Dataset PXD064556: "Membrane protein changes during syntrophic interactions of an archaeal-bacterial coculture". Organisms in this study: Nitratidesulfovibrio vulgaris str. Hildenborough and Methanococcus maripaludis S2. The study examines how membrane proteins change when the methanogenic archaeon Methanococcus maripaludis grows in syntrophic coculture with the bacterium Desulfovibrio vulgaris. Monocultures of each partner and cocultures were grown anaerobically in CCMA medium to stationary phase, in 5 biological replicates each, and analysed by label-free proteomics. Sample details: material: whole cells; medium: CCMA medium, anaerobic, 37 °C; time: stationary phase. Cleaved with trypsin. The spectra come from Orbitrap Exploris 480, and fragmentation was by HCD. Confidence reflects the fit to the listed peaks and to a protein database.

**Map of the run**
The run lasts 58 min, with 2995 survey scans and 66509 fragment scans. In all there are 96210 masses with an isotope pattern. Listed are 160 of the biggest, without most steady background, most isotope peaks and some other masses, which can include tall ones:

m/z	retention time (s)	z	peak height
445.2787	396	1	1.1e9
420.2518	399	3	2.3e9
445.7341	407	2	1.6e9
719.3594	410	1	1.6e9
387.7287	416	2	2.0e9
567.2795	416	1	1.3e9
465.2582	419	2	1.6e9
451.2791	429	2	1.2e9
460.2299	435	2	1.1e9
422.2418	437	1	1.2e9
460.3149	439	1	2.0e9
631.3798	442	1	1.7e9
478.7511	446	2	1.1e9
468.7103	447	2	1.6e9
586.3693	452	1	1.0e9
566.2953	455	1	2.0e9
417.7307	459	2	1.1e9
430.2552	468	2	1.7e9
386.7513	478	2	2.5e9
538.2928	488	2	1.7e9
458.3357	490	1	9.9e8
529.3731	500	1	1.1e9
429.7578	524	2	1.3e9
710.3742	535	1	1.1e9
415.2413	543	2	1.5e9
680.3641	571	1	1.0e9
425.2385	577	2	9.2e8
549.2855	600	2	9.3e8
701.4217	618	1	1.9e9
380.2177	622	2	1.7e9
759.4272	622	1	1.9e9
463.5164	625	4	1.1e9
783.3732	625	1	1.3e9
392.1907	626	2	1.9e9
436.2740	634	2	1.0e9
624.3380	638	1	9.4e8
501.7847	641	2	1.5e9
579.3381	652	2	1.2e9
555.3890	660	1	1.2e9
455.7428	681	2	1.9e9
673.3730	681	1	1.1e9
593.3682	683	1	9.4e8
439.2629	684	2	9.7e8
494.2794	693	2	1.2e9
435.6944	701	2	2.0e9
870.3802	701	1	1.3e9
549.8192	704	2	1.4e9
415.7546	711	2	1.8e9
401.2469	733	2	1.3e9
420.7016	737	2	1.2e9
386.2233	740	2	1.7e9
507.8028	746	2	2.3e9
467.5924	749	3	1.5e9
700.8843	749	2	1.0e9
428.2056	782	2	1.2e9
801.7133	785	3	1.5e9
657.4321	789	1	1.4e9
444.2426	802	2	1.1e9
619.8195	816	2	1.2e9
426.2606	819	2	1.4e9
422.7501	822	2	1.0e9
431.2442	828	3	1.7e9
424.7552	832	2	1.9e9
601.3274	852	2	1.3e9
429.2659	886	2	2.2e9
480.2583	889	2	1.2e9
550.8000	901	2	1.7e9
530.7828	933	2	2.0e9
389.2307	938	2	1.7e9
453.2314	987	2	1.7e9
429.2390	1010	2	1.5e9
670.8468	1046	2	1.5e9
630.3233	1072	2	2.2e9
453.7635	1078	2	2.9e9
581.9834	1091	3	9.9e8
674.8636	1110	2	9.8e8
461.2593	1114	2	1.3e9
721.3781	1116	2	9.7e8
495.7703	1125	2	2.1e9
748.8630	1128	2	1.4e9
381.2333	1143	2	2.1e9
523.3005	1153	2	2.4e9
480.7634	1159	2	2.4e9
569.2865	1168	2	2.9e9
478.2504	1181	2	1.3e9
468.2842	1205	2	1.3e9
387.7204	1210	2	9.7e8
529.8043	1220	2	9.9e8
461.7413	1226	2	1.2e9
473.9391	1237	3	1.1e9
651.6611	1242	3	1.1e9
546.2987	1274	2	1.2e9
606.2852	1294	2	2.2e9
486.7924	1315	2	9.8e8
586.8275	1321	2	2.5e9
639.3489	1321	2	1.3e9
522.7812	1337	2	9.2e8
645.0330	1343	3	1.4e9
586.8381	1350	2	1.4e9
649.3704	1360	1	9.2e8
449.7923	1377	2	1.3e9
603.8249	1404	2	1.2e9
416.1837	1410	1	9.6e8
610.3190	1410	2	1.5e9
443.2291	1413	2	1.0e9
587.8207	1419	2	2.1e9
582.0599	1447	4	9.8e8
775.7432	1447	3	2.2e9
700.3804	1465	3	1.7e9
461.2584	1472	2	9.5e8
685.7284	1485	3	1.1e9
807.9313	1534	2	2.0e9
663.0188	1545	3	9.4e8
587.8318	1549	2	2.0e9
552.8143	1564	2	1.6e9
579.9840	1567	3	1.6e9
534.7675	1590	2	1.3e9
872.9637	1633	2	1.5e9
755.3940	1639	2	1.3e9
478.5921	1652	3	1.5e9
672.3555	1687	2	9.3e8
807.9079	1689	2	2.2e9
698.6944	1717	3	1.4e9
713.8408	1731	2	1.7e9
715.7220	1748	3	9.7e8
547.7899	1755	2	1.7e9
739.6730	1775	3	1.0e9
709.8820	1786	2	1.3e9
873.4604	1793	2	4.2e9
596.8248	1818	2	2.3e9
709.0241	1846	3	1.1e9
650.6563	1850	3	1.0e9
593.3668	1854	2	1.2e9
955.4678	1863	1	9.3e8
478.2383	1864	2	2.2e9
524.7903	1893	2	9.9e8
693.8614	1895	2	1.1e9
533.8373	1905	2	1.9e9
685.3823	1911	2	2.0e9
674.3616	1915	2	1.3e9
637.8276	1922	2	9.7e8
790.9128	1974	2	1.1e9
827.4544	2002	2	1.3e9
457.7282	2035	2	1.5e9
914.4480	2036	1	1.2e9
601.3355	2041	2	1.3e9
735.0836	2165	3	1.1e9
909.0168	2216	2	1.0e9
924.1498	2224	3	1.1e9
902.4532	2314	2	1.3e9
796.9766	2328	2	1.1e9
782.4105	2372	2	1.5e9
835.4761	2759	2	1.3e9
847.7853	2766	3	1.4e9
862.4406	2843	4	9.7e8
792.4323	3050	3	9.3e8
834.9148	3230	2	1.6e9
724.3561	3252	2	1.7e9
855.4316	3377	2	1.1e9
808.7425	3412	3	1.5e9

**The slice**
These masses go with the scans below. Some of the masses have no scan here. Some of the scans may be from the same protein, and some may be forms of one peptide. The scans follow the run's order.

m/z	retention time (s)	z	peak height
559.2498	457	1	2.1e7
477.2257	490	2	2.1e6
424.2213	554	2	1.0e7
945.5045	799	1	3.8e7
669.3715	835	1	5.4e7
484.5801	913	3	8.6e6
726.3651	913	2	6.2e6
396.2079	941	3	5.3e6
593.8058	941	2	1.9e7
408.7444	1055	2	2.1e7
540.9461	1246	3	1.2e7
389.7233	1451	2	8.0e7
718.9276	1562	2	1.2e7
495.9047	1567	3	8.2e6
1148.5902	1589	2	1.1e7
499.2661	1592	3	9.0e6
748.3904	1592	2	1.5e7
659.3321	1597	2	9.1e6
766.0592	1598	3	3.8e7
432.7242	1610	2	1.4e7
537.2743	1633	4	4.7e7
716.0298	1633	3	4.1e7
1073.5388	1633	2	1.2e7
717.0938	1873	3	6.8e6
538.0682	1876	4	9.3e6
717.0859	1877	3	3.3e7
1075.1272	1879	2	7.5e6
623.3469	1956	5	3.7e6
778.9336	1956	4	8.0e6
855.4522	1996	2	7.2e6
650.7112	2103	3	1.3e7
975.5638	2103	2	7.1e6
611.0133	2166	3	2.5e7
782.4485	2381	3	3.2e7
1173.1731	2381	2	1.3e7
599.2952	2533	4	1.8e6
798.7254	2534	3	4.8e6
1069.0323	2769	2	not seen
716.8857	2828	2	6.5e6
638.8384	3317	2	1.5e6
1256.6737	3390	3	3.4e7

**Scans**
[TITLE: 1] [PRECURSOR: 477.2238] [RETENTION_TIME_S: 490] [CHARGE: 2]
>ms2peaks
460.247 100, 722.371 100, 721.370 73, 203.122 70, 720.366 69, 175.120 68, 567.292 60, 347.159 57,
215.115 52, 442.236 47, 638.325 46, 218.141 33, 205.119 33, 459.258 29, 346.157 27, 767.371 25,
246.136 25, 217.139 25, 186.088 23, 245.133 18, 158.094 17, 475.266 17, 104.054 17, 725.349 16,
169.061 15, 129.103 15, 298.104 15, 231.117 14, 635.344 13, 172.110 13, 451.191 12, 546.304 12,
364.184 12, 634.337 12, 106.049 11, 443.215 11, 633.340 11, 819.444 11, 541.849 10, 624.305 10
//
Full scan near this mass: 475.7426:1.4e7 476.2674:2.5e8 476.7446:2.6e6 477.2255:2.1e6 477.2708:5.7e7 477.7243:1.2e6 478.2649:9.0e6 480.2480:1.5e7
Peak assignments: no assignments
First choice: none found

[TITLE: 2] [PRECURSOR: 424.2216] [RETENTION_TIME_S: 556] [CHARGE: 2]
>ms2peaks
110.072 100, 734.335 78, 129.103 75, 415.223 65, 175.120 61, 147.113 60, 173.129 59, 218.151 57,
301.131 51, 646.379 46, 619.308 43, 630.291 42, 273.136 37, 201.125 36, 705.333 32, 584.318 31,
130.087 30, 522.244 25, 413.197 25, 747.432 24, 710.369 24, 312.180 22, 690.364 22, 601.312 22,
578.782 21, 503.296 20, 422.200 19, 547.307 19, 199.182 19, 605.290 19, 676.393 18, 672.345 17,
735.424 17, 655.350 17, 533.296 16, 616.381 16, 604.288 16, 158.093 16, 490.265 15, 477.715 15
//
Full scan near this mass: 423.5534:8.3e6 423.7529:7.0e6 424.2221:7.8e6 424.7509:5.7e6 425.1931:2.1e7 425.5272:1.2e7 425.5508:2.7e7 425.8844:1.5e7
Peak assignments: 147.113 is y1; 218.151 is y2; 547.307 is y5; 710.369 is y6; 301.131 is b2; 630.291 is b5; 129.103 is y1-18; 130.087 is y1-17; 201.125 is y2-17; 273.136 is a2; 110.072 is immonium H
First choice: HYTIDAK
Certainty: firm
Probably co-isolated: RVVNDALEAKR (3+, m/z 424.25): 175.120 is y1; 503.296 is y4; 584.318 is b5; 616.381 is y5; 655.350 is b6

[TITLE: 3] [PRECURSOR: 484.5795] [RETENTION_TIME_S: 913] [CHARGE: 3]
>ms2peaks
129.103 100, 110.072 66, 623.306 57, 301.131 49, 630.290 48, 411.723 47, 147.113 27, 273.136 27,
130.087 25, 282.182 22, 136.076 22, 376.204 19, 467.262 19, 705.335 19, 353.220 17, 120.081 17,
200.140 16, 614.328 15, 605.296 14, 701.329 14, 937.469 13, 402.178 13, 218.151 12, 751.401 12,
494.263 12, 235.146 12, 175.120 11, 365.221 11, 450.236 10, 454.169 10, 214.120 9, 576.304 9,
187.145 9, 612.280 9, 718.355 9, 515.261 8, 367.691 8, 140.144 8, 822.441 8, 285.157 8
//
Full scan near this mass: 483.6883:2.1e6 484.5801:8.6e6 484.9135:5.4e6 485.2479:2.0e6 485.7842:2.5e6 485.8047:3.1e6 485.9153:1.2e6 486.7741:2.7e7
Against scan 2, the neutral mass is about 604.29 Da heavier. Shared peaks include scan 2's b2, b5, y1 and y2.
Peak assignments: 147.113 is y1; 218.151 is y2; 365.221 is y3; 494.263 is y4; 623.306 is y5; 751.401 is y6; 376.204 is y6(2+); 822.441 is y7; 411.723 is y7(2+); 937.469 is y8; 576.304 is y10(2+); 301.131 is b2; 402.178 is b3; 515.261 is b4; 630.290 is b5; 701.329 is b6; 129.103 is y1-18; 130.087 is y1-17; 200.140 is y2-18; 605.296 is y5-18; 367.691 is y6-17(2+); 612.280 is b5-18; 273.136 is a2; 110.072 is immonium H; 120.081 is immonium F; 136.076 is immonium Y
First choice: HYTIDAKEEFAK
Certainty: firm

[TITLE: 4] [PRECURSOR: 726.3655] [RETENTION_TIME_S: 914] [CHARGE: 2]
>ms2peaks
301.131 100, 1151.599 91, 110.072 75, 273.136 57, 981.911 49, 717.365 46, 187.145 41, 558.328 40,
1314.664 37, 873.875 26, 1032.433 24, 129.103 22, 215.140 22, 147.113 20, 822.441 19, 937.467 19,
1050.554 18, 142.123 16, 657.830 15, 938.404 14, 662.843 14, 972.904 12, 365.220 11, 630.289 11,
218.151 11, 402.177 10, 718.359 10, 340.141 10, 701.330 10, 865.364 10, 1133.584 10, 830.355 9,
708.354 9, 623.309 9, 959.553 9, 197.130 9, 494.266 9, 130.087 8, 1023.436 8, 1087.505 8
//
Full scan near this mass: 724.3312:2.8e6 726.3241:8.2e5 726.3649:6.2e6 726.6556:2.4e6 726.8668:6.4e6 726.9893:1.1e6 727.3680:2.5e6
The same neutral mass as scan 3, at another charge and at about the same time. Shared peaks include scan 3's b6, y1, y2, y3, y4, y5, y7 and y8.
Peak assignments: 147.113 is y1; 218.151 is y2; 365.220 is y3; 494.266 is y4; 623.309 is y5; 822.441 is y7; 937.467 is y8; 1050.554 is y9; 1151.599 is y10; 1314.664 is y11; 657.830 is y11(2+); 301.131 is b2; 402.177 is b3; 630.289 is b5; 701.330 is b6; 1087.505 is b9; 129.103 is y1-18; 130.087 is y1-17; 1133.584 is y10-18; 273.136 is a2; 717.365 is precursor-18(2+); 187.145 is TI-28 internal; 197.130 is TI-18 internal; 215.140 is TI internal; 110.072 is immonium H
First choice: HYTIDAKEEFAK
Certainty: firm

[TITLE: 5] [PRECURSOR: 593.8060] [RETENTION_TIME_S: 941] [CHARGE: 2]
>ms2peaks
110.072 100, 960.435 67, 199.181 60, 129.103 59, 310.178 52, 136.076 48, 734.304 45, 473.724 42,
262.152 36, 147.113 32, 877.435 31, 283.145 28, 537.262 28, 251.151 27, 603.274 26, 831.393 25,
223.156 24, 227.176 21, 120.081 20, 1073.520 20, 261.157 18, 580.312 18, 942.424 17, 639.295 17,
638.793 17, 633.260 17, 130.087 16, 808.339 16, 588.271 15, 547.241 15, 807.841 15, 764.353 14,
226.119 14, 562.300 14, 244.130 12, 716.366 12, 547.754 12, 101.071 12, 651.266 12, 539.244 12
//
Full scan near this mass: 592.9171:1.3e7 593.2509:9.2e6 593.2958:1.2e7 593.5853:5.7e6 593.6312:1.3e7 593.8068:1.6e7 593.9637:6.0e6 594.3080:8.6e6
Peak assignments: 147.113 is y1; 310.178 is y2; 588.271 is y4; 716.366 is y5; 831.393 is y6; 960.435 is y7; 1073.520 is y8; 537.262 is y8(2+); 227.176 is b2; 877.435 is b7; 129.103 is y1-18; 130.087 is y1-17; 942.424 is y7-18; 199.181 is a2; 244.130 is DK internal; 136.076 is immonium Y
First choice: LLEDKYDYK
Certainty: firm

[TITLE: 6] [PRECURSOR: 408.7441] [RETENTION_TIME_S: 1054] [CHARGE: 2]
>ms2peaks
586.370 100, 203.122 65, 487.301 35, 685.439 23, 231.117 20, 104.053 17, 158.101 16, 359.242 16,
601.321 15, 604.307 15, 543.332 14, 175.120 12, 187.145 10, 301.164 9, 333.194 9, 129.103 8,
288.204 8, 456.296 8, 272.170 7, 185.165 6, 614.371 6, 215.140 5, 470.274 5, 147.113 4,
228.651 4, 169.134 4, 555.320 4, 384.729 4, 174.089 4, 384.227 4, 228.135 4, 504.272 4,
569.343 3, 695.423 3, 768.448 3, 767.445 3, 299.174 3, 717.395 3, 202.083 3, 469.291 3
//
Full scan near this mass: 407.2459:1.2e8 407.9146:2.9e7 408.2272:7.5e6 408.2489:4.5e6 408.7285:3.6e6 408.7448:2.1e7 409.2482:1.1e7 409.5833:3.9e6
Peak assignments: 175.120 is y1; 288.204 is y2; 359.242 is y3; 487.301 is y4; 586.370 is y5; 685.439 is y6; 231.117 is b2; 469.291 is y4-18; 470.274 is y4-17; 569.343 is y5-17; 203.122 is a2; 228.135 is VQ internal; 299.174 is VQA internal; 104.053 is immonium M
First choice: MVVQALR
Certainty: firm

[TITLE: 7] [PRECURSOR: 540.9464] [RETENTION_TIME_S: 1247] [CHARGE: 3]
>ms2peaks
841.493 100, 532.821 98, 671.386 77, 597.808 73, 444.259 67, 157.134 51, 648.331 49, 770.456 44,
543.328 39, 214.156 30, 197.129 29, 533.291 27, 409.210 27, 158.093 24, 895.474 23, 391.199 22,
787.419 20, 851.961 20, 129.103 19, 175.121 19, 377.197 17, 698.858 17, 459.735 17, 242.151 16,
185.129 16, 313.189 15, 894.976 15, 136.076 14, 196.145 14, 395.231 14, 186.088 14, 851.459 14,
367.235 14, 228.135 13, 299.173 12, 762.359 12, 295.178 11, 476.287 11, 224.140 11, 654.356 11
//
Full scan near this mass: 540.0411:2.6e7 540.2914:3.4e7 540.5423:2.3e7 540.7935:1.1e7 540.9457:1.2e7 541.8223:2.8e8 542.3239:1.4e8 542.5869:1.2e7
Peak assignments: no assignments
First choice: unknown
Seems to contain ions of: QLAVQVPTAR (2+, m/z 541.82): 242.151 is b2; 313.189 is b3; 444.259 is y4; 543.328 is y5; 671.386 is y6; 770.456 is y7; 841.493 is y8

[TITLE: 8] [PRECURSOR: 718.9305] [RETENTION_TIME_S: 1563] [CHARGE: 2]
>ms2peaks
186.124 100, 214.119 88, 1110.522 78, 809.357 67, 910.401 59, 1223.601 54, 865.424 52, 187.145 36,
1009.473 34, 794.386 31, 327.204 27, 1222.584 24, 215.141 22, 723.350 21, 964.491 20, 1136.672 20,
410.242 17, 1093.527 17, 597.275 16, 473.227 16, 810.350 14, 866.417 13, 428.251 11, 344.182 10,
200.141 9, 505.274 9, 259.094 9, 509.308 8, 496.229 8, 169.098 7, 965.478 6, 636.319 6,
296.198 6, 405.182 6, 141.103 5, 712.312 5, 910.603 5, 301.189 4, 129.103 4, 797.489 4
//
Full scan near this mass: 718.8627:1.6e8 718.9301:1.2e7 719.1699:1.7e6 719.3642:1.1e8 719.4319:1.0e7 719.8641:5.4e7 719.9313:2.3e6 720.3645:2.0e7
Peak assignments: 797.489 is y7; 1136.672 is y10; 200.141 is b2; 301.189 is b3
First choice: AKTPEIEIVAPIR
Certainty: good
Probably co-isolated: NVITVTPDTSMMK (2+, m/z 718.86): 214.119 is b2; 327.204 is b3; 428.251 is b4; 496.229 is y4; 597.275 is y5; 809.357 is y7; 910.401 is y8; 1009.473 is y9; 1110.522 is y10; 1223.601 is y11

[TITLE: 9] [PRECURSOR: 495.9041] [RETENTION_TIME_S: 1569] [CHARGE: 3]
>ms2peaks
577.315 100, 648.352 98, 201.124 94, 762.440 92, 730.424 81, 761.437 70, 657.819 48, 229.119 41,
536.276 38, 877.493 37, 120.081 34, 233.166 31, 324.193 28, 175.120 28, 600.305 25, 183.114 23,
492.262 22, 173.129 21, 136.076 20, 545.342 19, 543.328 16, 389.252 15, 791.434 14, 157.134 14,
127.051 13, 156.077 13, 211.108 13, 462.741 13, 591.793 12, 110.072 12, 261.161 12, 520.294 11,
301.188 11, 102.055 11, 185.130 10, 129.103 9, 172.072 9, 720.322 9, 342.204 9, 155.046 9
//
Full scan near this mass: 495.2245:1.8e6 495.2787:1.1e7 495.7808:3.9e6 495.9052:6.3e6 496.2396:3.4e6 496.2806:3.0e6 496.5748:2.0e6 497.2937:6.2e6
Peak assignments: 175.120 is y1; 492.262 is y4; 462.741 is y7(2+); 536.276 is y8(2+); 600.305 is y9(2+); 657.819 is y10(2+); 172.072 is b2; 591.793 is y9-17(2+); 155.046 is b2-17; 102.055 is immonium E; 120.081 is immonium F
First choice: GNDQFRFESVMR
Certainty: firm
Probably co-isolated: EVLAGMTLR (2+, m/z 495.28): 229.119 is b2; 342.204 is b3; 389.252 is y3; 520.294 is y4; 577.315 is y5; 648.352 is y6; 761.437 is y7

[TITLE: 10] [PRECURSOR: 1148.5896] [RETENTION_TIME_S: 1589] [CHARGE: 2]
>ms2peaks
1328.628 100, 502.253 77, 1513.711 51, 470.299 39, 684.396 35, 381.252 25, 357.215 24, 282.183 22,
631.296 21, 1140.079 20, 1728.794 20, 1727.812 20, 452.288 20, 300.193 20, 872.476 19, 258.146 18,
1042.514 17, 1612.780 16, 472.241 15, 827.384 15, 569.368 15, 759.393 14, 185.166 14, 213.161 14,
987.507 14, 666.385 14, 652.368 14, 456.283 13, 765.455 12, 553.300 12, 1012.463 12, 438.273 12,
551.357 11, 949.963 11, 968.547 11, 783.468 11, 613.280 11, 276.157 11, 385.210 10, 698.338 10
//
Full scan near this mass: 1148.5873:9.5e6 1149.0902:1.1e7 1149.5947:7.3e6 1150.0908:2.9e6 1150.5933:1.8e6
Peak assignments: 276.157 is y2; 502.253 is y4; 631.296 is y5; 759.393 is y6; 872.476 is y7; 987.507 is y8; 1328.628 is y11; 1513.711 is y13; 1612.780 is y14; 1727.812 is y15; 1042.514 is y19(2+); 213.161 is b2; 300.193 is b3; 470.299 is b5; 569.368 is b6; 684.396 is b7; 783.468 is b8; 968.547 is b10; 258.146 is y2-18; 613.280 is y5-18; 282.183 is b3-18; 381.252 is b4-18; 452.288 is b5-18; 551.357 is b6-18; 666.385 is b7-18; 765.455 is b8-18; 185.166 is a2; 1140.079 is precursor-17(2+); 357.215 is DLK internal; 385.210 is VAVD internal; 472.241 is DDLK internal; 698.338 is PEDDLK internal
First choice: VISVAVDVGQPEDDLKEPEEK
Certainty: firm

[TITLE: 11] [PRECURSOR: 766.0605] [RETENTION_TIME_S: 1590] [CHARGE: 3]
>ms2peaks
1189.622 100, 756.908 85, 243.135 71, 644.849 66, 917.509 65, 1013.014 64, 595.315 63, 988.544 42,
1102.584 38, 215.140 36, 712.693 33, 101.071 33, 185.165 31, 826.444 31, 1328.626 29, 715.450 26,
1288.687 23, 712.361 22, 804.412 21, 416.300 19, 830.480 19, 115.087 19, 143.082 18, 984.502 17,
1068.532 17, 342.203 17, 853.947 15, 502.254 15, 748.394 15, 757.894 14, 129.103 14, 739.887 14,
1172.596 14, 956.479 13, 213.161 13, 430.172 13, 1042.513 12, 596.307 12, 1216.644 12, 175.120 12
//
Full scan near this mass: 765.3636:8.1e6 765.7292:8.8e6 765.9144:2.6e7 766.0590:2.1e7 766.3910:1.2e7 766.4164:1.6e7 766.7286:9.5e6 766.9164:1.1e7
Peak assignments: 826.444 is y8; 1216.644 is y11; 739.887 is y13(2+); 804.412 is y14(2+); 853.947 is y15(2+); 984.502 is y18(2+); 1013.014 is y19(2+); 143.082 is b2; 129.103 is y1-18; 712.361 is y7-17; 1068.532 is y20-17(2+); 115.087 is a2; 101.071 is immonium Q
First choice: AAQGGGFVEYVFDKPGKGDQPK at M+1
Certainty: good
Probably co-isolated: ELVSNASDALDKLR (2+, m/z 765.91): 175.120 is y1; 243.135 is b2; 342.203 is b3; 416.300 is y3; 715.450 is y6; 830.480 is y7; 917.509 is y8; 988.544 is y9; 1102.584 is y10; 1189.622 is y11; 1288.687 is y12

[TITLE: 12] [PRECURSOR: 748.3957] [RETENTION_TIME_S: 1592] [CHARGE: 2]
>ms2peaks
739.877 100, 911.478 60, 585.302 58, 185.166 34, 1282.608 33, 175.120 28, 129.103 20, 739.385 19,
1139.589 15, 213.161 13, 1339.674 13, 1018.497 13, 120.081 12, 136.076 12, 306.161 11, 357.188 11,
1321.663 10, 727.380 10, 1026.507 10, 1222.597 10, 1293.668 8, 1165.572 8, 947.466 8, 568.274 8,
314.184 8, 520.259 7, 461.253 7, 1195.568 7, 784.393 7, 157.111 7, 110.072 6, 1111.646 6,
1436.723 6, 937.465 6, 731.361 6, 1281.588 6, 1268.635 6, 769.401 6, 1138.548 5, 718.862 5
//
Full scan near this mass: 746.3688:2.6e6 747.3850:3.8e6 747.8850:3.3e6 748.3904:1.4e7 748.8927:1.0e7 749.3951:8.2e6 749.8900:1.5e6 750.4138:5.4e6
Peak assignments: 175.120 is y1; 769.401 is y7; 911.478 is y9; 1026.507 is y10; 1139.589 is y11; 1268.635 is y12; 1339.674 is y13; 357.188 is b3; 585.302 is b5; 727.380 is b7; 784.393 is b8; 947.466 is b9; 1018.497 is b10; 1165.572 is b11; 1222.597 is b12; 1321.663 is b13; 157.111 is y1-18; 314.184 is y3-17; 461.253 is y4-17; 568.274 is b5-17; 1293.668 is a13; 739.385 is precursor-18(2+); 739.877 is precursor-17(2+); 120.081 is immonium F; 136.076 is immonium Y
First choice: RAELDAAGYAFGVR
Certainty: good

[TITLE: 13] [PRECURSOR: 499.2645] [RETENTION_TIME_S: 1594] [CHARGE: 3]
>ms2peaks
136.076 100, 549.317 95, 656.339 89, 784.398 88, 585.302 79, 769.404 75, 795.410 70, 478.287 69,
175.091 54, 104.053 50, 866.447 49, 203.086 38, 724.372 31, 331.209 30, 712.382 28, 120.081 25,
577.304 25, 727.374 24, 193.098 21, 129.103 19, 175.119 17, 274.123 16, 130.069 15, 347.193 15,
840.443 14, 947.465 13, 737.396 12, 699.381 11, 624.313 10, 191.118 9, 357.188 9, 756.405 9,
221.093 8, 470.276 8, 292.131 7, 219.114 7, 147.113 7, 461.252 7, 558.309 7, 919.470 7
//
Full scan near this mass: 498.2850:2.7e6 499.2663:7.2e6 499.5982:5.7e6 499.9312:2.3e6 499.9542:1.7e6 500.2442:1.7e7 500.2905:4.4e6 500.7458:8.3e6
The same neutral mass as scan 12, in a different charge state and at about the same time. The peaks in common include scan 12's b3, b5, b7, b8, b9, y1 and y7.
Peak assignments: 175.119 is y1; 331.209 is y3; 549.317 is y5; 712.382 is y6; 769.404 is y7; 840.443 is y8; 357.188 is b3; 470.276 is b4; 585.302 is b5; 656.339 is b6; 727.374 is b7; 784.398 is b8; 947.465 is b9; 461.252 is y4-17; 699.381 is a7; 756.405 is a8; 919.470 is a9; 191.118 is AF-28 internal; 193.098 is GY-28 internal; 219.114 is AF internal; 221.093 is GY internal; 292.131 is AGY internal; 120.081 is immonium F; 136.076 is immonium Y
First choice: RAELDAAGYAFGVR
Certainty: firm

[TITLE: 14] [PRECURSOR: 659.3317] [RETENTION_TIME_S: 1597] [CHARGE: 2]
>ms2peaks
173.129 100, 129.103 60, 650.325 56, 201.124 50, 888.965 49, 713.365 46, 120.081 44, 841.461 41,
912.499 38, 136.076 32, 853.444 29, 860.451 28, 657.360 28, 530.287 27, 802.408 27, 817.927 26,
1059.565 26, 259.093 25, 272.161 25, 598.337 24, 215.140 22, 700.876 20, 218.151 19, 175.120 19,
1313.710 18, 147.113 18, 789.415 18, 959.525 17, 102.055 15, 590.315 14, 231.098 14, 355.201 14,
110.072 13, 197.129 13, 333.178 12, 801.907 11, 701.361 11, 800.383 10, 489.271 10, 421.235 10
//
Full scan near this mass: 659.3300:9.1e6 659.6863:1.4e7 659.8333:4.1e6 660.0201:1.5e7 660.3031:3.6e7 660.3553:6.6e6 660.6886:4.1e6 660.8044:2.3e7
Peak assignments: 175.120 is y1; 598.337 is y4; 713.365 is y5; 841.461 is y6; 421.235 is y6(2+); 912.499 is y7; 1059.565 is y8; 530.287 is y8(2+); 259.093 is b2; 102.055 is a1; 231.098 is a2; 650.325 is precursor-18(2+); 120.081 is immonium F; 136.076 is immonium Y
First choice: EEFAKDYIFR
Certainty: firm
Probably co-isolated: SLAASFSPEKVAAQTGVDAK (3+, m/z 659.68): 147.113 is y1; 201.124 is b2; 218.151 is y2; 272.161 is b3; 333.178 is y3; 489.271 is y5; 590.315 is y6; 789.415 is y8; 860.451 is y9; 959.525 is y10; 1313.710 is y13

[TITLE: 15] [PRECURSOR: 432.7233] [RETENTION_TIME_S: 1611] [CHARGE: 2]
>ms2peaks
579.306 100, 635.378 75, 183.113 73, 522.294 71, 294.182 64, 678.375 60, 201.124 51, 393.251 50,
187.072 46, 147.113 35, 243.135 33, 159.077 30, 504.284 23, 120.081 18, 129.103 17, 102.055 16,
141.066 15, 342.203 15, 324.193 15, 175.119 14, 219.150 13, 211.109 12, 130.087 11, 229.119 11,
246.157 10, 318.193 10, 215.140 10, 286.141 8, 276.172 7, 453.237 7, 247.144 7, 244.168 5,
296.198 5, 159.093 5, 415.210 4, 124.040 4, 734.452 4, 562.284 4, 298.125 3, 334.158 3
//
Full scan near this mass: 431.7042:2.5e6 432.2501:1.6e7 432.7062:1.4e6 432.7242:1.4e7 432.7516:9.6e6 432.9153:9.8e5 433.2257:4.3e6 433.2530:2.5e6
Peak assignments: 175.119 is y1; 246.157 is y2; 579.306 is y4; 678.375 is y5; 187.072 is b2; 286.141 is b3; 415.210 is y3-17; 562.284 is y4-17; 159.077 is a2; 102.055 is immonium E; 120.081 is immonium F; 159.093 is immonium W
First choice: GEVFWAR
Certainty: good
Probably co-isolated: EVLEVFK (2+, m/z 432.25): 147.113 is y1; 229.119 is b2; 294.182 is y2; 342.203 is b3; 393.251 is y3; 522.294 is y4; 635.378 is y5; 734.452 is y6

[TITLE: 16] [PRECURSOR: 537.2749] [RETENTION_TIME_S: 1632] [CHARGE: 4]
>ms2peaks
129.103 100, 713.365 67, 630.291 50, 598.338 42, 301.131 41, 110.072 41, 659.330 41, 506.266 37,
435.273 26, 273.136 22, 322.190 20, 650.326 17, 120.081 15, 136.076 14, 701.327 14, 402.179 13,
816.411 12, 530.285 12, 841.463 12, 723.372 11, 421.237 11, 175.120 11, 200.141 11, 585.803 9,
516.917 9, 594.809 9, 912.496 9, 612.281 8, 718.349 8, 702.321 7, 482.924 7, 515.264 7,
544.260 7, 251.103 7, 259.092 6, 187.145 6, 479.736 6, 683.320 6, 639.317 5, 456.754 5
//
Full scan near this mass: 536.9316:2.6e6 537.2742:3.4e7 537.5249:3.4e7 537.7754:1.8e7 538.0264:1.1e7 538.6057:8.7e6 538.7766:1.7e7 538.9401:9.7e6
Against scan 3, the neutral mass is about 694.35 Da heavier. Shared peaks include that scan's b2, b3, b4, b5 and b6. Moved by the same mass, divided by the ion's charge: that scan's y1 to 841.463 (y6 here), y2 to 912.496 (y7 here), y6(2+) to 723.372 (y11(2+) here).
Peak assignments: 175.120 is y1; 322.190 is y2; 435.273 is y3; 598.338 is y4; 713.365 is y5; 841.463 is y6; 421.237 is y6(2+); 912.496 is y7; 456.754 is y7(2+); 530.285 is y8(2+); 594.809 is y9(2+); 659.330 is y10(2+); 723.372 is y11(2+); 506.266 is y12(3+); 816.411 is y13(2+); 301.131 is b2; 402.179 is b3; 515.264 is b4; 630.291 is b5; 701.327 is b6; 479.736 is b8(2+); 544.260 is b9(2+); 516.917 is b13(3+); 585.803 is y9-18(2+); 650.326 is y10-18(2+); 612.281 is b5-18; 683.320 is b6-18; 273.136 is a2; 200.141 is AK internal; 259.092 is EE internal; 110.072 is immonium H; 120.081 is immonium F; 136.076 is immonium Y
First choice: HYTIDAKEEFAKDYIFR
Certainty: firm

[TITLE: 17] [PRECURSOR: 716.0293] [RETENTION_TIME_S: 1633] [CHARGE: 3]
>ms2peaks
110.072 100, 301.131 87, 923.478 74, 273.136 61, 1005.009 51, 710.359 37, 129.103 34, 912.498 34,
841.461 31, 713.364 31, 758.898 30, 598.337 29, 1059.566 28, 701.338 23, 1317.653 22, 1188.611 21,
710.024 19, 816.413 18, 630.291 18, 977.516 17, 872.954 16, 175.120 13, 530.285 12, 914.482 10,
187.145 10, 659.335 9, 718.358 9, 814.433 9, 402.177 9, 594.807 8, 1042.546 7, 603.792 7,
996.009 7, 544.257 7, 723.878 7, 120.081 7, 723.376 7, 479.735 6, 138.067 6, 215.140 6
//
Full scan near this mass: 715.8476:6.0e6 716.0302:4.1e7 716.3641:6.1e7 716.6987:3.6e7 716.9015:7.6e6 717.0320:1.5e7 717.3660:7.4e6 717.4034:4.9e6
The same neutral mass as scan 16, in a different charge state and at about the same time. Shared peaks include that scan's y5, y6, y7, y8(2+), y9(2+), y10(2+), y11(2+) and y13(2+).
Peak assignments: 175.120 is y1; 598.337 is y4; 713.364 is y5; 841.461 is y6; 912.498 is y7; 1059.566 is y8; 530.285 is y8(2+); 1188.611 is y9; 594.807 is y9(2+); 1317.653 is y10; 659.335 is y10(2+); 723.376 is y11(2+); 758.898 is y12(2+); 816.413 is y13(2+); 872.954 is y14(2+); 923.478 is y15(2+); 1005.009 is y16(2+); 301.131 is b2; 402.177 is b3; 630.291 is b5; 479.735 is b8(2+); 544.257 is b9(2+); 1042.546 is y8-17; 996.009 is y16-18(2+); 273.136 is a2; 710.024 is precursor-18(3+); 710.359 is precursor-17(3+); 187.145 is TI-28 internal; 215.140 is TI internal; 110.072 is immonium H; 120.081 is immonium F; 723.878 is y11(2+) iso1
First choice: HYTIDAKEEFAKDYIFR
Certainty: firm

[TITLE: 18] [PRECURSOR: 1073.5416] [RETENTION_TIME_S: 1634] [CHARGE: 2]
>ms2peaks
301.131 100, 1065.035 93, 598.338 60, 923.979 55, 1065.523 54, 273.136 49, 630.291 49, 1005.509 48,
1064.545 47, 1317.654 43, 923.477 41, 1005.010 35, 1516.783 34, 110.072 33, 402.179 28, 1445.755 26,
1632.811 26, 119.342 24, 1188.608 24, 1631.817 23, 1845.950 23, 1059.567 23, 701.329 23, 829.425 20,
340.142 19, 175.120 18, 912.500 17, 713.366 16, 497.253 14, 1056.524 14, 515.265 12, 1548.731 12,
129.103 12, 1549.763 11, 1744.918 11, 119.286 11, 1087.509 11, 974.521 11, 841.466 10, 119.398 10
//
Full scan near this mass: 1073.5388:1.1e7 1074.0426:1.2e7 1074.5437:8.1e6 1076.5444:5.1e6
Same neutral mass as scan 16, at another charge and at about the same time. The peaks in common include that scan's b4, b5, b6, y1, y4, y5, y6 and y7.
Peak assignments: 175.120 is y1; 598.338 is y4; 713.366 is y5; 841.466 is y6; 912.500 is y7; 1059.567 is y8; 1188.608 is y9; 1317.654 is y10; 1445.755 is y11; 1516.783 is y12; 1631.817 is y13; 1845.950 is y15; 923.477 is y15(2+); 1005.010 is y16(2+); 301.131 is b2; 402.179 is b3; 515.265 is b4; 630.291 is b5; 701.329 is b6; 829.425 is b7; 1087.509 is b9; 1548.731 is b13; 497.253 is b4-18; 273.136 is a2; 1065.035 is precursor-17(2+); 110.072 is immonium H; 923.979 is y15(2+) iso1; 1005.509 is y16(2+) iso1; 1632.811 is y13 iso1
First choice: HYTIDAKEEFAKDYIFR
Certainty: firm

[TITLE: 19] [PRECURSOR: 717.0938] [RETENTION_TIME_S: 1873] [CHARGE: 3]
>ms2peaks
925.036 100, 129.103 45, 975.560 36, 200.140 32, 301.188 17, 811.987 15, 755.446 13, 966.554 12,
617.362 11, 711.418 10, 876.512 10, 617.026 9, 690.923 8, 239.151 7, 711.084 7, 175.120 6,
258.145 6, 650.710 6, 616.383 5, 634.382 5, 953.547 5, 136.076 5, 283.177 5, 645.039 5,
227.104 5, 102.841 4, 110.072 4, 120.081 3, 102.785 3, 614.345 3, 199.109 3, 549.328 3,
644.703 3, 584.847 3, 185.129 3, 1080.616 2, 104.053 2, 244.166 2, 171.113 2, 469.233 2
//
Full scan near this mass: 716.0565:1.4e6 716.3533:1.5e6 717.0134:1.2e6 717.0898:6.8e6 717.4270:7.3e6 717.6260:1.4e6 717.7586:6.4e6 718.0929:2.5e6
Peak assignments: 175.120 is y1; 616.383 is y5; 549.328 is y9(2+); 584.847 is y10(2+); 634.382 is y11(2+); 690.923 is y12(2+); 755.446 is y13(2+); 811.987 is y14(2+); 876.512 is y15(2+); 925.036 is y16(2+); 617.026 is y16(3+); 975.560 is y17(2+); 650.710 is y17(3+); 200.140 is b2; 301.188 is b3; 1080.616 is y9-17; 966.554 is y17-18(2+); 283.177 is b3-18; 711.084 is precursor-18(3+); 171.113 is VA internal; 199.109 is TP internal; 227.104 is PE internal; 469.233 is PEIE internal; 617.362 is y16(3+) iso1; 711.418 is precursor-18(3+) iso1
First choice: AKTPEIEIVAPIRDLNLTR
Certainty: good

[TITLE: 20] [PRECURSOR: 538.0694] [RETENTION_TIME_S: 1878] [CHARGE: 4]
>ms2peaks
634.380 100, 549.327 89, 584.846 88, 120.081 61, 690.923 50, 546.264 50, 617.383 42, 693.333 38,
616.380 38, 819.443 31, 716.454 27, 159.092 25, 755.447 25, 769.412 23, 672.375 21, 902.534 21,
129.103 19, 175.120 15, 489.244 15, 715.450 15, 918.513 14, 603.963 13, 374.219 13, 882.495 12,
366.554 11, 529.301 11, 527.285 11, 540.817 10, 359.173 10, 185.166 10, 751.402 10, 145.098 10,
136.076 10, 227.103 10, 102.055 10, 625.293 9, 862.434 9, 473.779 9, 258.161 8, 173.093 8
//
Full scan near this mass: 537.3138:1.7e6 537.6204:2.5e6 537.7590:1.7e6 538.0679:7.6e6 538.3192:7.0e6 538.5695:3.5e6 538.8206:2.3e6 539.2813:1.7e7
The same neutral mass as scan 19, in a different charge state and at about the same time. Shared peaks include that scan's y1, y5, y9(2+), y10(2+), y11(2+), y12(2+) and y13(2+).
Peak assignments: 175.120 is y1; 616.380 is y5; 549.327 is y9(2+); 366.554 is y9(3+); 584.846 is y10(2+); 634.380 is y11(2+); 690.923 is y12(2+); 755.447 is y13(2+); 527.285 is b5; 769.412 is b7; 882.495 is b8; 540.817 is y9-17(2+); 751.402 is b7-18; 227.103 is PE internal; 102.055 is immonium E
First choice: AKTPEIEIVAPIRDLNLTR
Certainty: good

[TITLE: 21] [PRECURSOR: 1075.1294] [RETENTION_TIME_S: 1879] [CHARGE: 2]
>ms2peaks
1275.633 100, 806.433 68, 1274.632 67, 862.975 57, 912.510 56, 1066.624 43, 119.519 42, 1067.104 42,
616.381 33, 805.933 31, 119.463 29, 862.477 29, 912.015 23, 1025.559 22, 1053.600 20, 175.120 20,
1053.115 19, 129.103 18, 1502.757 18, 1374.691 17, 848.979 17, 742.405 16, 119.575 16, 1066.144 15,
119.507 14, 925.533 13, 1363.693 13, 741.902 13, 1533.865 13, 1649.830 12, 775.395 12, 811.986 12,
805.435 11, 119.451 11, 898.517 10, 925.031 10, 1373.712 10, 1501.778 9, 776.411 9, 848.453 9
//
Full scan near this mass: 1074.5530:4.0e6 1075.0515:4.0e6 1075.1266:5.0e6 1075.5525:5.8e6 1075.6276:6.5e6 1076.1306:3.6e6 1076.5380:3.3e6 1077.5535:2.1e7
The same neutral mass as scan 19, at another charge and at about the same time. The peaks in common include that scan's y1, y5, y14(2+) and y16(2+).
Peak assignments: 175.120 is y1; 616.381 is y5; 811.986 is y14(2+); 925.031 is y16(2+); 1533.865 is b14; 925.533 is y16(2+) iso1
First choice: AKTPEIEIVAPIRDLNLTR
Certainty: tentative

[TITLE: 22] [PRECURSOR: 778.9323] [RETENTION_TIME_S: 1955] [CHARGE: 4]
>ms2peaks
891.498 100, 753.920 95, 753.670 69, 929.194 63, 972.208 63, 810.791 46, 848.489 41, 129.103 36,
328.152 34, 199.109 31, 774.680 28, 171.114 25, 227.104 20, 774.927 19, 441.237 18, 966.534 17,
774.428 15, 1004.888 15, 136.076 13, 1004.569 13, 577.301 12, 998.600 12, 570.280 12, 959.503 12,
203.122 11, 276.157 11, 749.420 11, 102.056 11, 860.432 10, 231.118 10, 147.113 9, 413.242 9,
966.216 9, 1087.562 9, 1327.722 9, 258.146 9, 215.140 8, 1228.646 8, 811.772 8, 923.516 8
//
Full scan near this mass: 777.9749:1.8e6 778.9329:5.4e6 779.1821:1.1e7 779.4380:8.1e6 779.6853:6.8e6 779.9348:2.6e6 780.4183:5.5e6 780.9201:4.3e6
Peak assignments: 147.113 is y1; 276.157 is y2; 810.791 is y21(3+); 848.489 is y22(3+); 891.498 is y23(3+); 929.194 is y24(3+); 972.208 is y25(3+); 1004.569 is y26(3+); 753.670 is y26(4+); 199.109 is b2; 328.152 is b3; 441.237 is b4; 570.280 is b5; 129.103 is y1-18; 258.146 is y2-18; 1327.722 is y23-18(2+); 171.114 is a2; 413.242 is a4; 774.428 is precursor-18(4+); 774.680 is precursor-17(4+); 215.140 is LT internal; 227.104 is PE internal; 102.056 is immonium E; 136.076 is immonium Y; 753.920 is y26(4+) iso1; 774.927 is precursor-17(4+) iso1
First choice: TPEIEIVAPIRDLNLTRTEEIAYAKEK
Certainty: good

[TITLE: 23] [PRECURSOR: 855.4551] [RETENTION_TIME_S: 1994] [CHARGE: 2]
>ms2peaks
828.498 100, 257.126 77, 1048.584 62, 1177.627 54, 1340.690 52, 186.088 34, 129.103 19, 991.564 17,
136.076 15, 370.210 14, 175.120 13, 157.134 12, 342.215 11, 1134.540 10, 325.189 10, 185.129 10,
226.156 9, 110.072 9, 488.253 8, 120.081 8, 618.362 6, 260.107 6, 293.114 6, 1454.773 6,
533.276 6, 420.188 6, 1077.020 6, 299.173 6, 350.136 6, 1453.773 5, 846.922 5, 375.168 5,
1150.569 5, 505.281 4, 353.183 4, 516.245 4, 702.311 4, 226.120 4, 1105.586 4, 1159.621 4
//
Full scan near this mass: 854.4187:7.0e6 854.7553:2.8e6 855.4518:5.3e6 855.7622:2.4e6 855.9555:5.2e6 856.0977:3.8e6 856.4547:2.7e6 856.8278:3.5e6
Peak assignments: 175.120 is y1; 618.362 is y6; 828.498 is y8; 991.564 is y9; 1048.584 is y10; 1177.627 is y11; 1340.690 is y12; 1453.773 is y13; 186.088 is b2; 257.126 is b3; 370.210 is b4; 533.276 is b5; 342.215 is y3-17; 1159.621 is y11-18; 353.183 is b4-17; 516.245 is b5-17; 702.311 is b7-17; 505.281 is a5; 157.134 is AL-28 internal; 185.129 is AL internal; 293.114 is YE internal; 299.173 is NAL internal; 350.136 is YEG internal; 136.076 is immonium Y; 1454.773 is y13 iso1
First choice: ANALYEGYPLSTALAR
Certainty: firm

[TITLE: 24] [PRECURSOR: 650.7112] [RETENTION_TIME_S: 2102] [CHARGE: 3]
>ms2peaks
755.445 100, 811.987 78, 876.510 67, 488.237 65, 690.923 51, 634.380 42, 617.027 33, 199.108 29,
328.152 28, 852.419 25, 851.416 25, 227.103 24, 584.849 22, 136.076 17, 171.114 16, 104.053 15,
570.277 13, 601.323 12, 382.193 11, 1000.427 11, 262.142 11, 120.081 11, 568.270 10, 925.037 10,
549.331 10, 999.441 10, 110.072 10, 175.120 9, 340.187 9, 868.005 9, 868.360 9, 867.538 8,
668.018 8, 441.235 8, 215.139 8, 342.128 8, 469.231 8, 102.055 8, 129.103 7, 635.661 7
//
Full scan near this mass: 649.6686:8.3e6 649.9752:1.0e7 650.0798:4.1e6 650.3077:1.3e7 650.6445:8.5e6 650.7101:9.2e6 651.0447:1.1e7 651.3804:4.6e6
Against scan 20, this peptide measures about 199.14 Da lighter. The peaks in common include scan 20's y1, y9(2+), y10(2+), y11(2+), y12(2+) and y13(2+). Moved by the same mass: that scan's b5 to 328.152 (b3 here), b7 to 570.277 (b5 here).
Peak assignments: 175.120 is y1; 549.331 is y9(2+); 584.849 is y10(2+); 634.380 is y11(2+); 690.923 is y12(2+); 755.445 is y13(2+); 811.987 is y14(2+); 876.510 is y15(2+); 925.037 is y16(2+); 617.027 is y16(3+); 199.108 is b2; 328.152 is b3; 441.235 is b4; 570.277 is b5; 171.114 is a2; 215.139 is LT internal; 227.103 is PE internal; 340.187 is PEI internal; 469.231 is PEIE internal; 102.055 is immonium E
First choice: TPEIEIVAPIRDLNLTR
Certainty: firm
Probably co-isolated: MLHWPDSMVSYIPEDK (3+, m/z 649.97): 262.142 is y2; 382.193 is b3; 488.237 is y4; 568.270 is b4; 601.323 is y5; 851.416 is y7

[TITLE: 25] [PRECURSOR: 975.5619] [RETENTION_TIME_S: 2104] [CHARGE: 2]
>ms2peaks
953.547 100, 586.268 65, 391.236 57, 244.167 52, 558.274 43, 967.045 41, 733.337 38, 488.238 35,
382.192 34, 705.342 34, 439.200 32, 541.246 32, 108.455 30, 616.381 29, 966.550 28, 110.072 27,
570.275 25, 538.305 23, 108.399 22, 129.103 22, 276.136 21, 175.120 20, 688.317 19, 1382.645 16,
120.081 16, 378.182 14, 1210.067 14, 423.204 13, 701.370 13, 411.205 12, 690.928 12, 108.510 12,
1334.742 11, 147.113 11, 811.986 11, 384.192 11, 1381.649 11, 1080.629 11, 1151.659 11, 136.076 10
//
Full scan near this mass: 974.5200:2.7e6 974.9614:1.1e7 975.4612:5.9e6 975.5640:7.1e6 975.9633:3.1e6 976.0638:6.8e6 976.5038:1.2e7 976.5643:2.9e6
The same neutral mass as scan 24, in a different charge state and at about the same time. Shared peaks include that scan's b5, y1, y12(2+) and y14(2+).
Peak assignments: 175.120 is y1; 616.381 is y5; 690.928 is y12(2+); 811.986 is y14(2+); 570.275 is b5; 1334.742 is b12; 1080.629 is y9-17; 1151.659 is y10-17; 966.550 is precursor-18(2+); 967.045 is precursor-17(2+)
First choice: TPEIEIVAPIRDLNLTR
Certainty: good

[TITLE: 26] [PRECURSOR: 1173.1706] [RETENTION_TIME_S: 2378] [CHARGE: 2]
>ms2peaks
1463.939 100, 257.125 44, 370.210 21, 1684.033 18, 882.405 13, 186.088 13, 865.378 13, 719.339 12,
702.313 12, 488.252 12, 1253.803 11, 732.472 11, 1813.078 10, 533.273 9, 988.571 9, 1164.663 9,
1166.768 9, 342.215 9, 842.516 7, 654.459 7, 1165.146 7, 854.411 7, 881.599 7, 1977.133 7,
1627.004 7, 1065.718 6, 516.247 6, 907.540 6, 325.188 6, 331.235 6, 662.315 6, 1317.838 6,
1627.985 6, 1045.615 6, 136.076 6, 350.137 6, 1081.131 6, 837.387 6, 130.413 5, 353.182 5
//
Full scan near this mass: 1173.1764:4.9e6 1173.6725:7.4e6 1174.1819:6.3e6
Against scan 23, this peptide measures about 635.43 Da heavier. Recurring here: that scan's b2, b3, b4 and b5. Shifted by that mass: that scan's y6 to 1253.803 (y12 here), y8 to 1463.939 (y14 here), y9 to 1627.004 (y15 here), y10 to 1684.033 (y16 here), y11 to 1813.078 (y17 here).
Peak assignments: 331.235 is y3; 654.459 is y6; 881.599 is y8; 1065.718 is y10; 1166.768 is y11; 1253.803 is y12; 1463.939 is y14; 732.472 is y14(2+); 1627.004 is y15; 1684.033 is y16; 842.516 is y16(2+); 1813.078 is y17; 988.571 is y18(2+); 186.088 is b2; 257.125 is b3; 370.210 is b4; 533.273 is b5; 662.315 is b6; 719.339 is b7; 882.405 is b8; 353.182 is b4-17; 516.247 is b5-17; 702.313 is b7-17; 865.378 is b8-17; 342.215 is a4; 854.411 is a8; 1164.663 is precursor-17(2+); 350.137 is YEG internal; 136.076 is immonium Y
First choice: ANALYEGYPLSTALARPLIAIK
Certainty: firm

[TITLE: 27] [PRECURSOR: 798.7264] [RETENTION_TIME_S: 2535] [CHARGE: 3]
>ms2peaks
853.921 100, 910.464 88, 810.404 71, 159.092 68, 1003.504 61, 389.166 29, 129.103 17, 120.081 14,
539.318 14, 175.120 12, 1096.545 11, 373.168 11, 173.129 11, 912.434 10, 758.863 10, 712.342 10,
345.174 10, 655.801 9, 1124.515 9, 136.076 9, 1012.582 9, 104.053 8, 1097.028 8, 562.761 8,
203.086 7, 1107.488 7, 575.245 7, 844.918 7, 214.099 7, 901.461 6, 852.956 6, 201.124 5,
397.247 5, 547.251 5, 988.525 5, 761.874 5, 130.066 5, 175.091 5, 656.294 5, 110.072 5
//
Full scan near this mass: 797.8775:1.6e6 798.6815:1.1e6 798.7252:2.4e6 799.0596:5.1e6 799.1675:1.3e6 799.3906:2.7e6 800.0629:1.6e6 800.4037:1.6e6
Peak assignments: 175.120 is y1; 539.318 is y4; 912.434 is y7; 1124.515 is y9; 562.761 is y9(2+); 655.801 is y10(2+); 712.342 is y11(2+); 761.874 is y12(2+); 810.404 is y13(2+); 853.921 is y14(2+); 910.464 is y15(2+); 1003.504 is y16(2+); 1096.545 is y17(2+); 203.086 is b2; 389.166 is b3; 575.245 is b4; 1107.488 is y9-17; 844.918 is y14-18(2+); 901.461 is y15-18(2+); 175.091 is a2; 547.251 is a4; 173.129 is LS-28 internal; 201.124 is LS internal; 345.174 is WW-28 internal; 373.168 is WW internal; 397.247 is LSPV internal; 104.053 is immonium M; 110.072 is immonium H; 159.092 is immonium W
First choice: MAWWLSPVIWPDEEDAHRR
Certainty: firm

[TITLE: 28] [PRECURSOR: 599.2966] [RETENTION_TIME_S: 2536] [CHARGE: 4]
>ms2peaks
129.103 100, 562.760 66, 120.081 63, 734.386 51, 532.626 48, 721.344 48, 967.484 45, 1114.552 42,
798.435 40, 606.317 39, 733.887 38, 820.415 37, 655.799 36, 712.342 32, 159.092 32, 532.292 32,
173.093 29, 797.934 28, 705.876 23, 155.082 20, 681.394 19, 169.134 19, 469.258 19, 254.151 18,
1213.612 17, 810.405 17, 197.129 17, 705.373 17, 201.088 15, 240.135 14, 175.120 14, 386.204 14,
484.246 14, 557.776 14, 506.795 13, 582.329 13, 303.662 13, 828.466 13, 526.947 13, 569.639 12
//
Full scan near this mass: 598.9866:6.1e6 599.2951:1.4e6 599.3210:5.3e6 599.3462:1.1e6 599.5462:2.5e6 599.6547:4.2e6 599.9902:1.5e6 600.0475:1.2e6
Same neutral mass as scan 27, in a different charge state and at about the same time. The peaks in common include scan 27's y1, y9(2+), y10(2+), y11(2+) and y13(2+).
Peak assignments: 175.120 is y1; 562.760 is y9(2+); 655.799 is y10(2+); 712.342 is y11(2+); 810.405 is y13(2+); 159.092 is immonium W
First choice: MAWWLSPVIWPDEEDAHRR
Certainty: good
Probably co-isolated: AEKGPVVFFVDHFFR (3+, m/z 598.99): 201.088 is b2; 386.204 is b4; 469.258 is y3; 582.329 is b6; 606.317 is y4; 681.394 is b7; 721.344 is y5; 820.415 is y6; 828.466 is b8; 967.484 is y7; 1114.552 is y8; 1213.612 is y9

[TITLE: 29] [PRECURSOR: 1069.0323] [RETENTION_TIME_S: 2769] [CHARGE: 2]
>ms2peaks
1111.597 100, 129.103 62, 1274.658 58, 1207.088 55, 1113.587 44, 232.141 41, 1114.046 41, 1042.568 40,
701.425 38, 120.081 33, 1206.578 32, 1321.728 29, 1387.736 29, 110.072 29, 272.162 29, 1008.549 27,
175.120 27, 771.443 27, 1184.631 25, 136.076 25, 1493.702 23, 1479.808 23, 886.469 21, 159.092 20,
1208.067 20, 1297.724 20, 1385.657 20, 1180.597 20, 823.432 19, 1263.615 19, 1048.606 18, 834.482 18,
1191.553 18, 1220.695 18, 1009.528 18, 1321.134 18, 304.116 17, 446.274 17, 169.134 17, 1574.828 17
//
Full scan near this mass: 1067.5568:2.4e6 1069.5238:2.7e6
Peak assignments: 175.120 is y1; 446.274 is y4; 771.443 is y7; 1111.597 is y10; 1274.658 is y11; 1387.736 is y12; 272.162 is ISA internal; 136.076 is immonium Y; 159.092 is immonium W
First choice: YGQNTWIYPGWPLDISAR
Certainty: good

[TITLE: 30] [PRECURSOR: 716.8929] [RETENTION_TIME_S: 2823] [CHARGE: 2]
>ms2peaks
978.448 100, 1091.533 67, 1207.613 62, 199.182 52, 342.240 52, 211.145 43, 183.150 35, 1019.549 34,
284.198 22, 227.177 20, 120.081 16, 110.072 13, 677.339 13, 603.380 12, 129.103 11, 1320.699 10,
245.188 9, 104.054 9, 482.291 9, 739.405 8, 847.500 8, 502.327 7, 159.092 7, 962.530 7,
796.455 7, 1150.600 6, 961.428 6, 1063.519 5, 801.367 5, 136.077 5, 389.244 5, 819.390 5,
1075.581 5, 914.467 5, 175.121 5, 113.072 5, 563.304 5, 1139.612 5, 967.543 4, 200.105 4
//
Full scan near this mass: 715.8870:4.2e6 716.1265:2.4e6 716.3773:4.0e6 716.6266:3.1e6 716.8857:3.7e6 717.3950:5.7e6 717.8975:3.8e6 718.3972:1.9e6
Peak assignments: 245.188 is y2; 342.240 is y3; 677.339 is b6; 978.448 is b8; 1091.533 is b9; 227.177 is y2-18; 961.428 is b8-17; 120.081 is immonium F; 159.092 is immonium W
First choice: RASTFNWDLPLL
Certainty: good

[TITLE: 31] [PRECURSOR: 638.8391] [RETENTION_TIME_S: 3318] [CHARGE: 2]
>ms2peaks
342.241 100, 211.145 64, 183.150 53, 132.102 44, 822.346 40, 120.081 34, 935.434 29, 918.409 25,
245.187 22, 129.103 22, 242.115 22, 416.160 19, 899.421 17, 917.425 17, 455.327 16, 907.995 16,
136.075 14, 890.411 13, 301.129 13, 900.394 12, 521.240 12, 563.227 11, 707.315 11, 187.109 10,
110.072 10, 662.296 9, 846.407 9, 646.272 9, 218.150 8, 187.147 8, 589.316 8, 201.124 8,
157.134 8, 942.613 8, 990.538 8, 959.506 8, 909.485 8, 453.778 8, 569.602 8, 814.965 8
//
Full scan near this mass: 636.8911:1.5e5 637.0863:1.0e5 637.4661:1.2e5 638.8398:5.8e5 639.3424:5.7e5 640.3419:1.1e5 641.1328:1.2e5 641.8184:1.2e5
Against scan 30, the neutral mass is about 156.11 Da lighter. Recurring here: that scan's y2 and y3. Shifted by that mass: that scan's b6 to 521.240 (b5 here), b8 to 822.346 (b7 here), b9 to 935.434 (b8 here).
Peak assignments: 132.102 is y1; 245.187 is y2; 342.241 is y3; 455.327 is y4; 521.240 is b5; 707.315 is b6; 822.346 is b7; 935.434 is b8; 242.115 is b3-18; 917.425 is b8-18; 918.409 is b8-17; 183.150 is LP-28 internal; 211.145 is LP internal; 301.129 is NW internal; 416.160 is NWD internal; 563.227 is FNWD internal; 120.081 is immonium F
First choice: ASTFNWDLPLL
Certainty: firm

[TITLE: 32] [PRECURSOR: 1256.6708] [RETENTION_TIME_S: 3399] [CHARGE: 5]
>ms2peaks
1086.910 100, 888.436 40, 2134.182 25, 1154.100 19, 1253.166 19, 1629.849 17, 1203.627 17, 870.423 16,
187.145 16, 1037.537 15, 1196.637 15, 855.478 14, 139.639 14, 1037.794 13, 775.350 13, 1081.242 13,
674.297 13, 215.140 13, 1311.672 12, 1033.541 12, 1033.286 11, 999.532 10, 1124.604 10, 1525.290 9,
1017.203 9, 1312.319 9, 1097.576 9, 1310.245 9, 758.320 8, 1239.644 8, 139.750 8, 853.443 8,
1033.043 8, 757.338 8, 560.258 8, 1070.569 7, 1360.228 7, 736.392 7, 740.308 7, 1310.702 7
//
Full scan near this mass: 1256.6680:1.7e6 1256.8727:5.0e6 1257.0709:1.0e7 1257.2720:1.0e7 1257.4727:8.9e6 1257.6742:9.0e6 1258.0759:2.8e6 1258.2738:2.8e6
Peak assignments: no assignments
First choice: no reliable match

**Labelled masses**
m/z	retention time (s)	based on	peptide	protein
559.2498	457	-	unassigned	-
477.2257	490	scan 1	unassigned	-
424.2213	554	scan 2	HYTIDAK	argG
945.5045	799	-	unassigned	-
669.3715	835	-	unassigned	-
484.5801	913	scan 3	HYTIDAKEEFAK	argG
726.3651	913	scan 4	HYTIDAKEEFAK	argG
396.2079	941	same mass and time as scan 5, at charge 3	LLEDKYDYK	argG
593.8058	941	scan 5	LLEDKYDYK	argG
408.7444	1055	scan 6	MVVQALR	Peptidase, U32 family (Q725W1)
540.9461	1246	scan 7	unassigned	-
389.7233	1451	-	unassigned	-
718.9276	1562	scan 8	AKTPEIEIVAPIR	argG
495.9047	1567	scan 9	GNDQFRFESVMR	argG
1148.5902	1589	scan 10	VISVAVDVGQPEDDLKEPEEK	argG
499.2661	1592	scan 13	RAELDAAGYAFGVR	Peptidase, U32 family (Q725W1)
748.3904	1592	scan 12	RAELDAAGYAFGVR	Peptidase, U32 family (Q725W1)
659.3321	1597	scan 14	EEFAKDYIFR	argG
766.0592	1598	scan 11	AAQGGGFVEYVFDKPGKGDQPK at M+1	-
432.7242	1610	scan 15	GEVFWAR	Peptidase, U32 family (Q725W1)
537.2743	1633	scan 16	HYTIDAKEEFAKDYIFR	argG
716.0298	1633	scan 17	HYTIDAKEEFAKDYIFR	argG
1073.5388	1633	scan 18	HYTIDAKEEFAKDYIFR	argG
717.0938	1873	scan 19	AKTPEIEIVAPIRDLNLTR	argG
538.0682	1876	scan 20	AKTPEIEIVAPIRDLNLTR	argG
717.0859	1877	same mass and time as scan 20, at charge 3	AKTPEIEIVAPIRDLNLTR	argG
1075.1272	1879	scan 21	AKTPEIEIVAPIRDLNLTR (uncertain)	argG, if the peptide is right
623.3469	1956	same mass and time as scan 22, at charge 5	TPEIEIVAPIRDLNLTRTEEIAYAKEK	argG
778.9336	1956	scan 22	TPEIEIVAPIRDLNLTRTEEIAYAKEK	argG
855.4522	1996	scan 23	ANALYEGYPLSTALAR	argG
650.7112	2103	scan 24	TPEIEIVAPIRDLNLTR	argG
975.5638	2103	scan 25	TPEIEIVAPIRDLNLTR	argG
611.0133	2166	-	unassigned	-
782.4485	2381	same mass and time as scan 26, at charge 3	ANALYEGYPLSTALARPLIAIK	argG
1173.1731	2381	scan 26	ANALYEGYPLSTALARPLIAIK	argG
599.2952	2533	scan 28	MAWWLSPVIWPDEEDAHRR	Peptidase, U32 family (Q725W1)
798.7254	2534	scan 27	MAWWLSPVIWPDEEDAHRR	Peptidase, U32 family (Q725W1)
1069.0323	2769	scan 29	YGQNTWIYPGWPLDISAR	Peptidase, U32 family (Q725W1)
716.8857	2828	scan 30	RASTFNWDLPLL	Peptidase, U32 family (Q725W1)
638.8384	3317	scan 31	ASTFNWDLPLL	Peptidase, U32 family (Q725W1)
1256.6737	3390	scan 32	unassigned	-

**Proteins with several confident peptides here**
- Scans 2, 3, 4, 5, 8, 9, 10, 14, 16, 17, 18, 19, 20, 22, 23, 24, 25 and 26: 13 peptides of Argininosuccinate synthase (argG, P61527, Methanococcus maripaludis). These scans cover residues 22-51, 60-76, 80-101 and 122-162 of its 397 residues. Scan 21 may belong here too.
- Scans 6, 12, 13, 15, 27, 28, 29, 30 and 31: 7 peptides of Peptidase, U32 family (DVU_3314, Q725W1, Nitratidesulfovibrio vulgaris). These scans cover residues 466-491, 594-600, 602-633 and 647-658 of its 658 residues.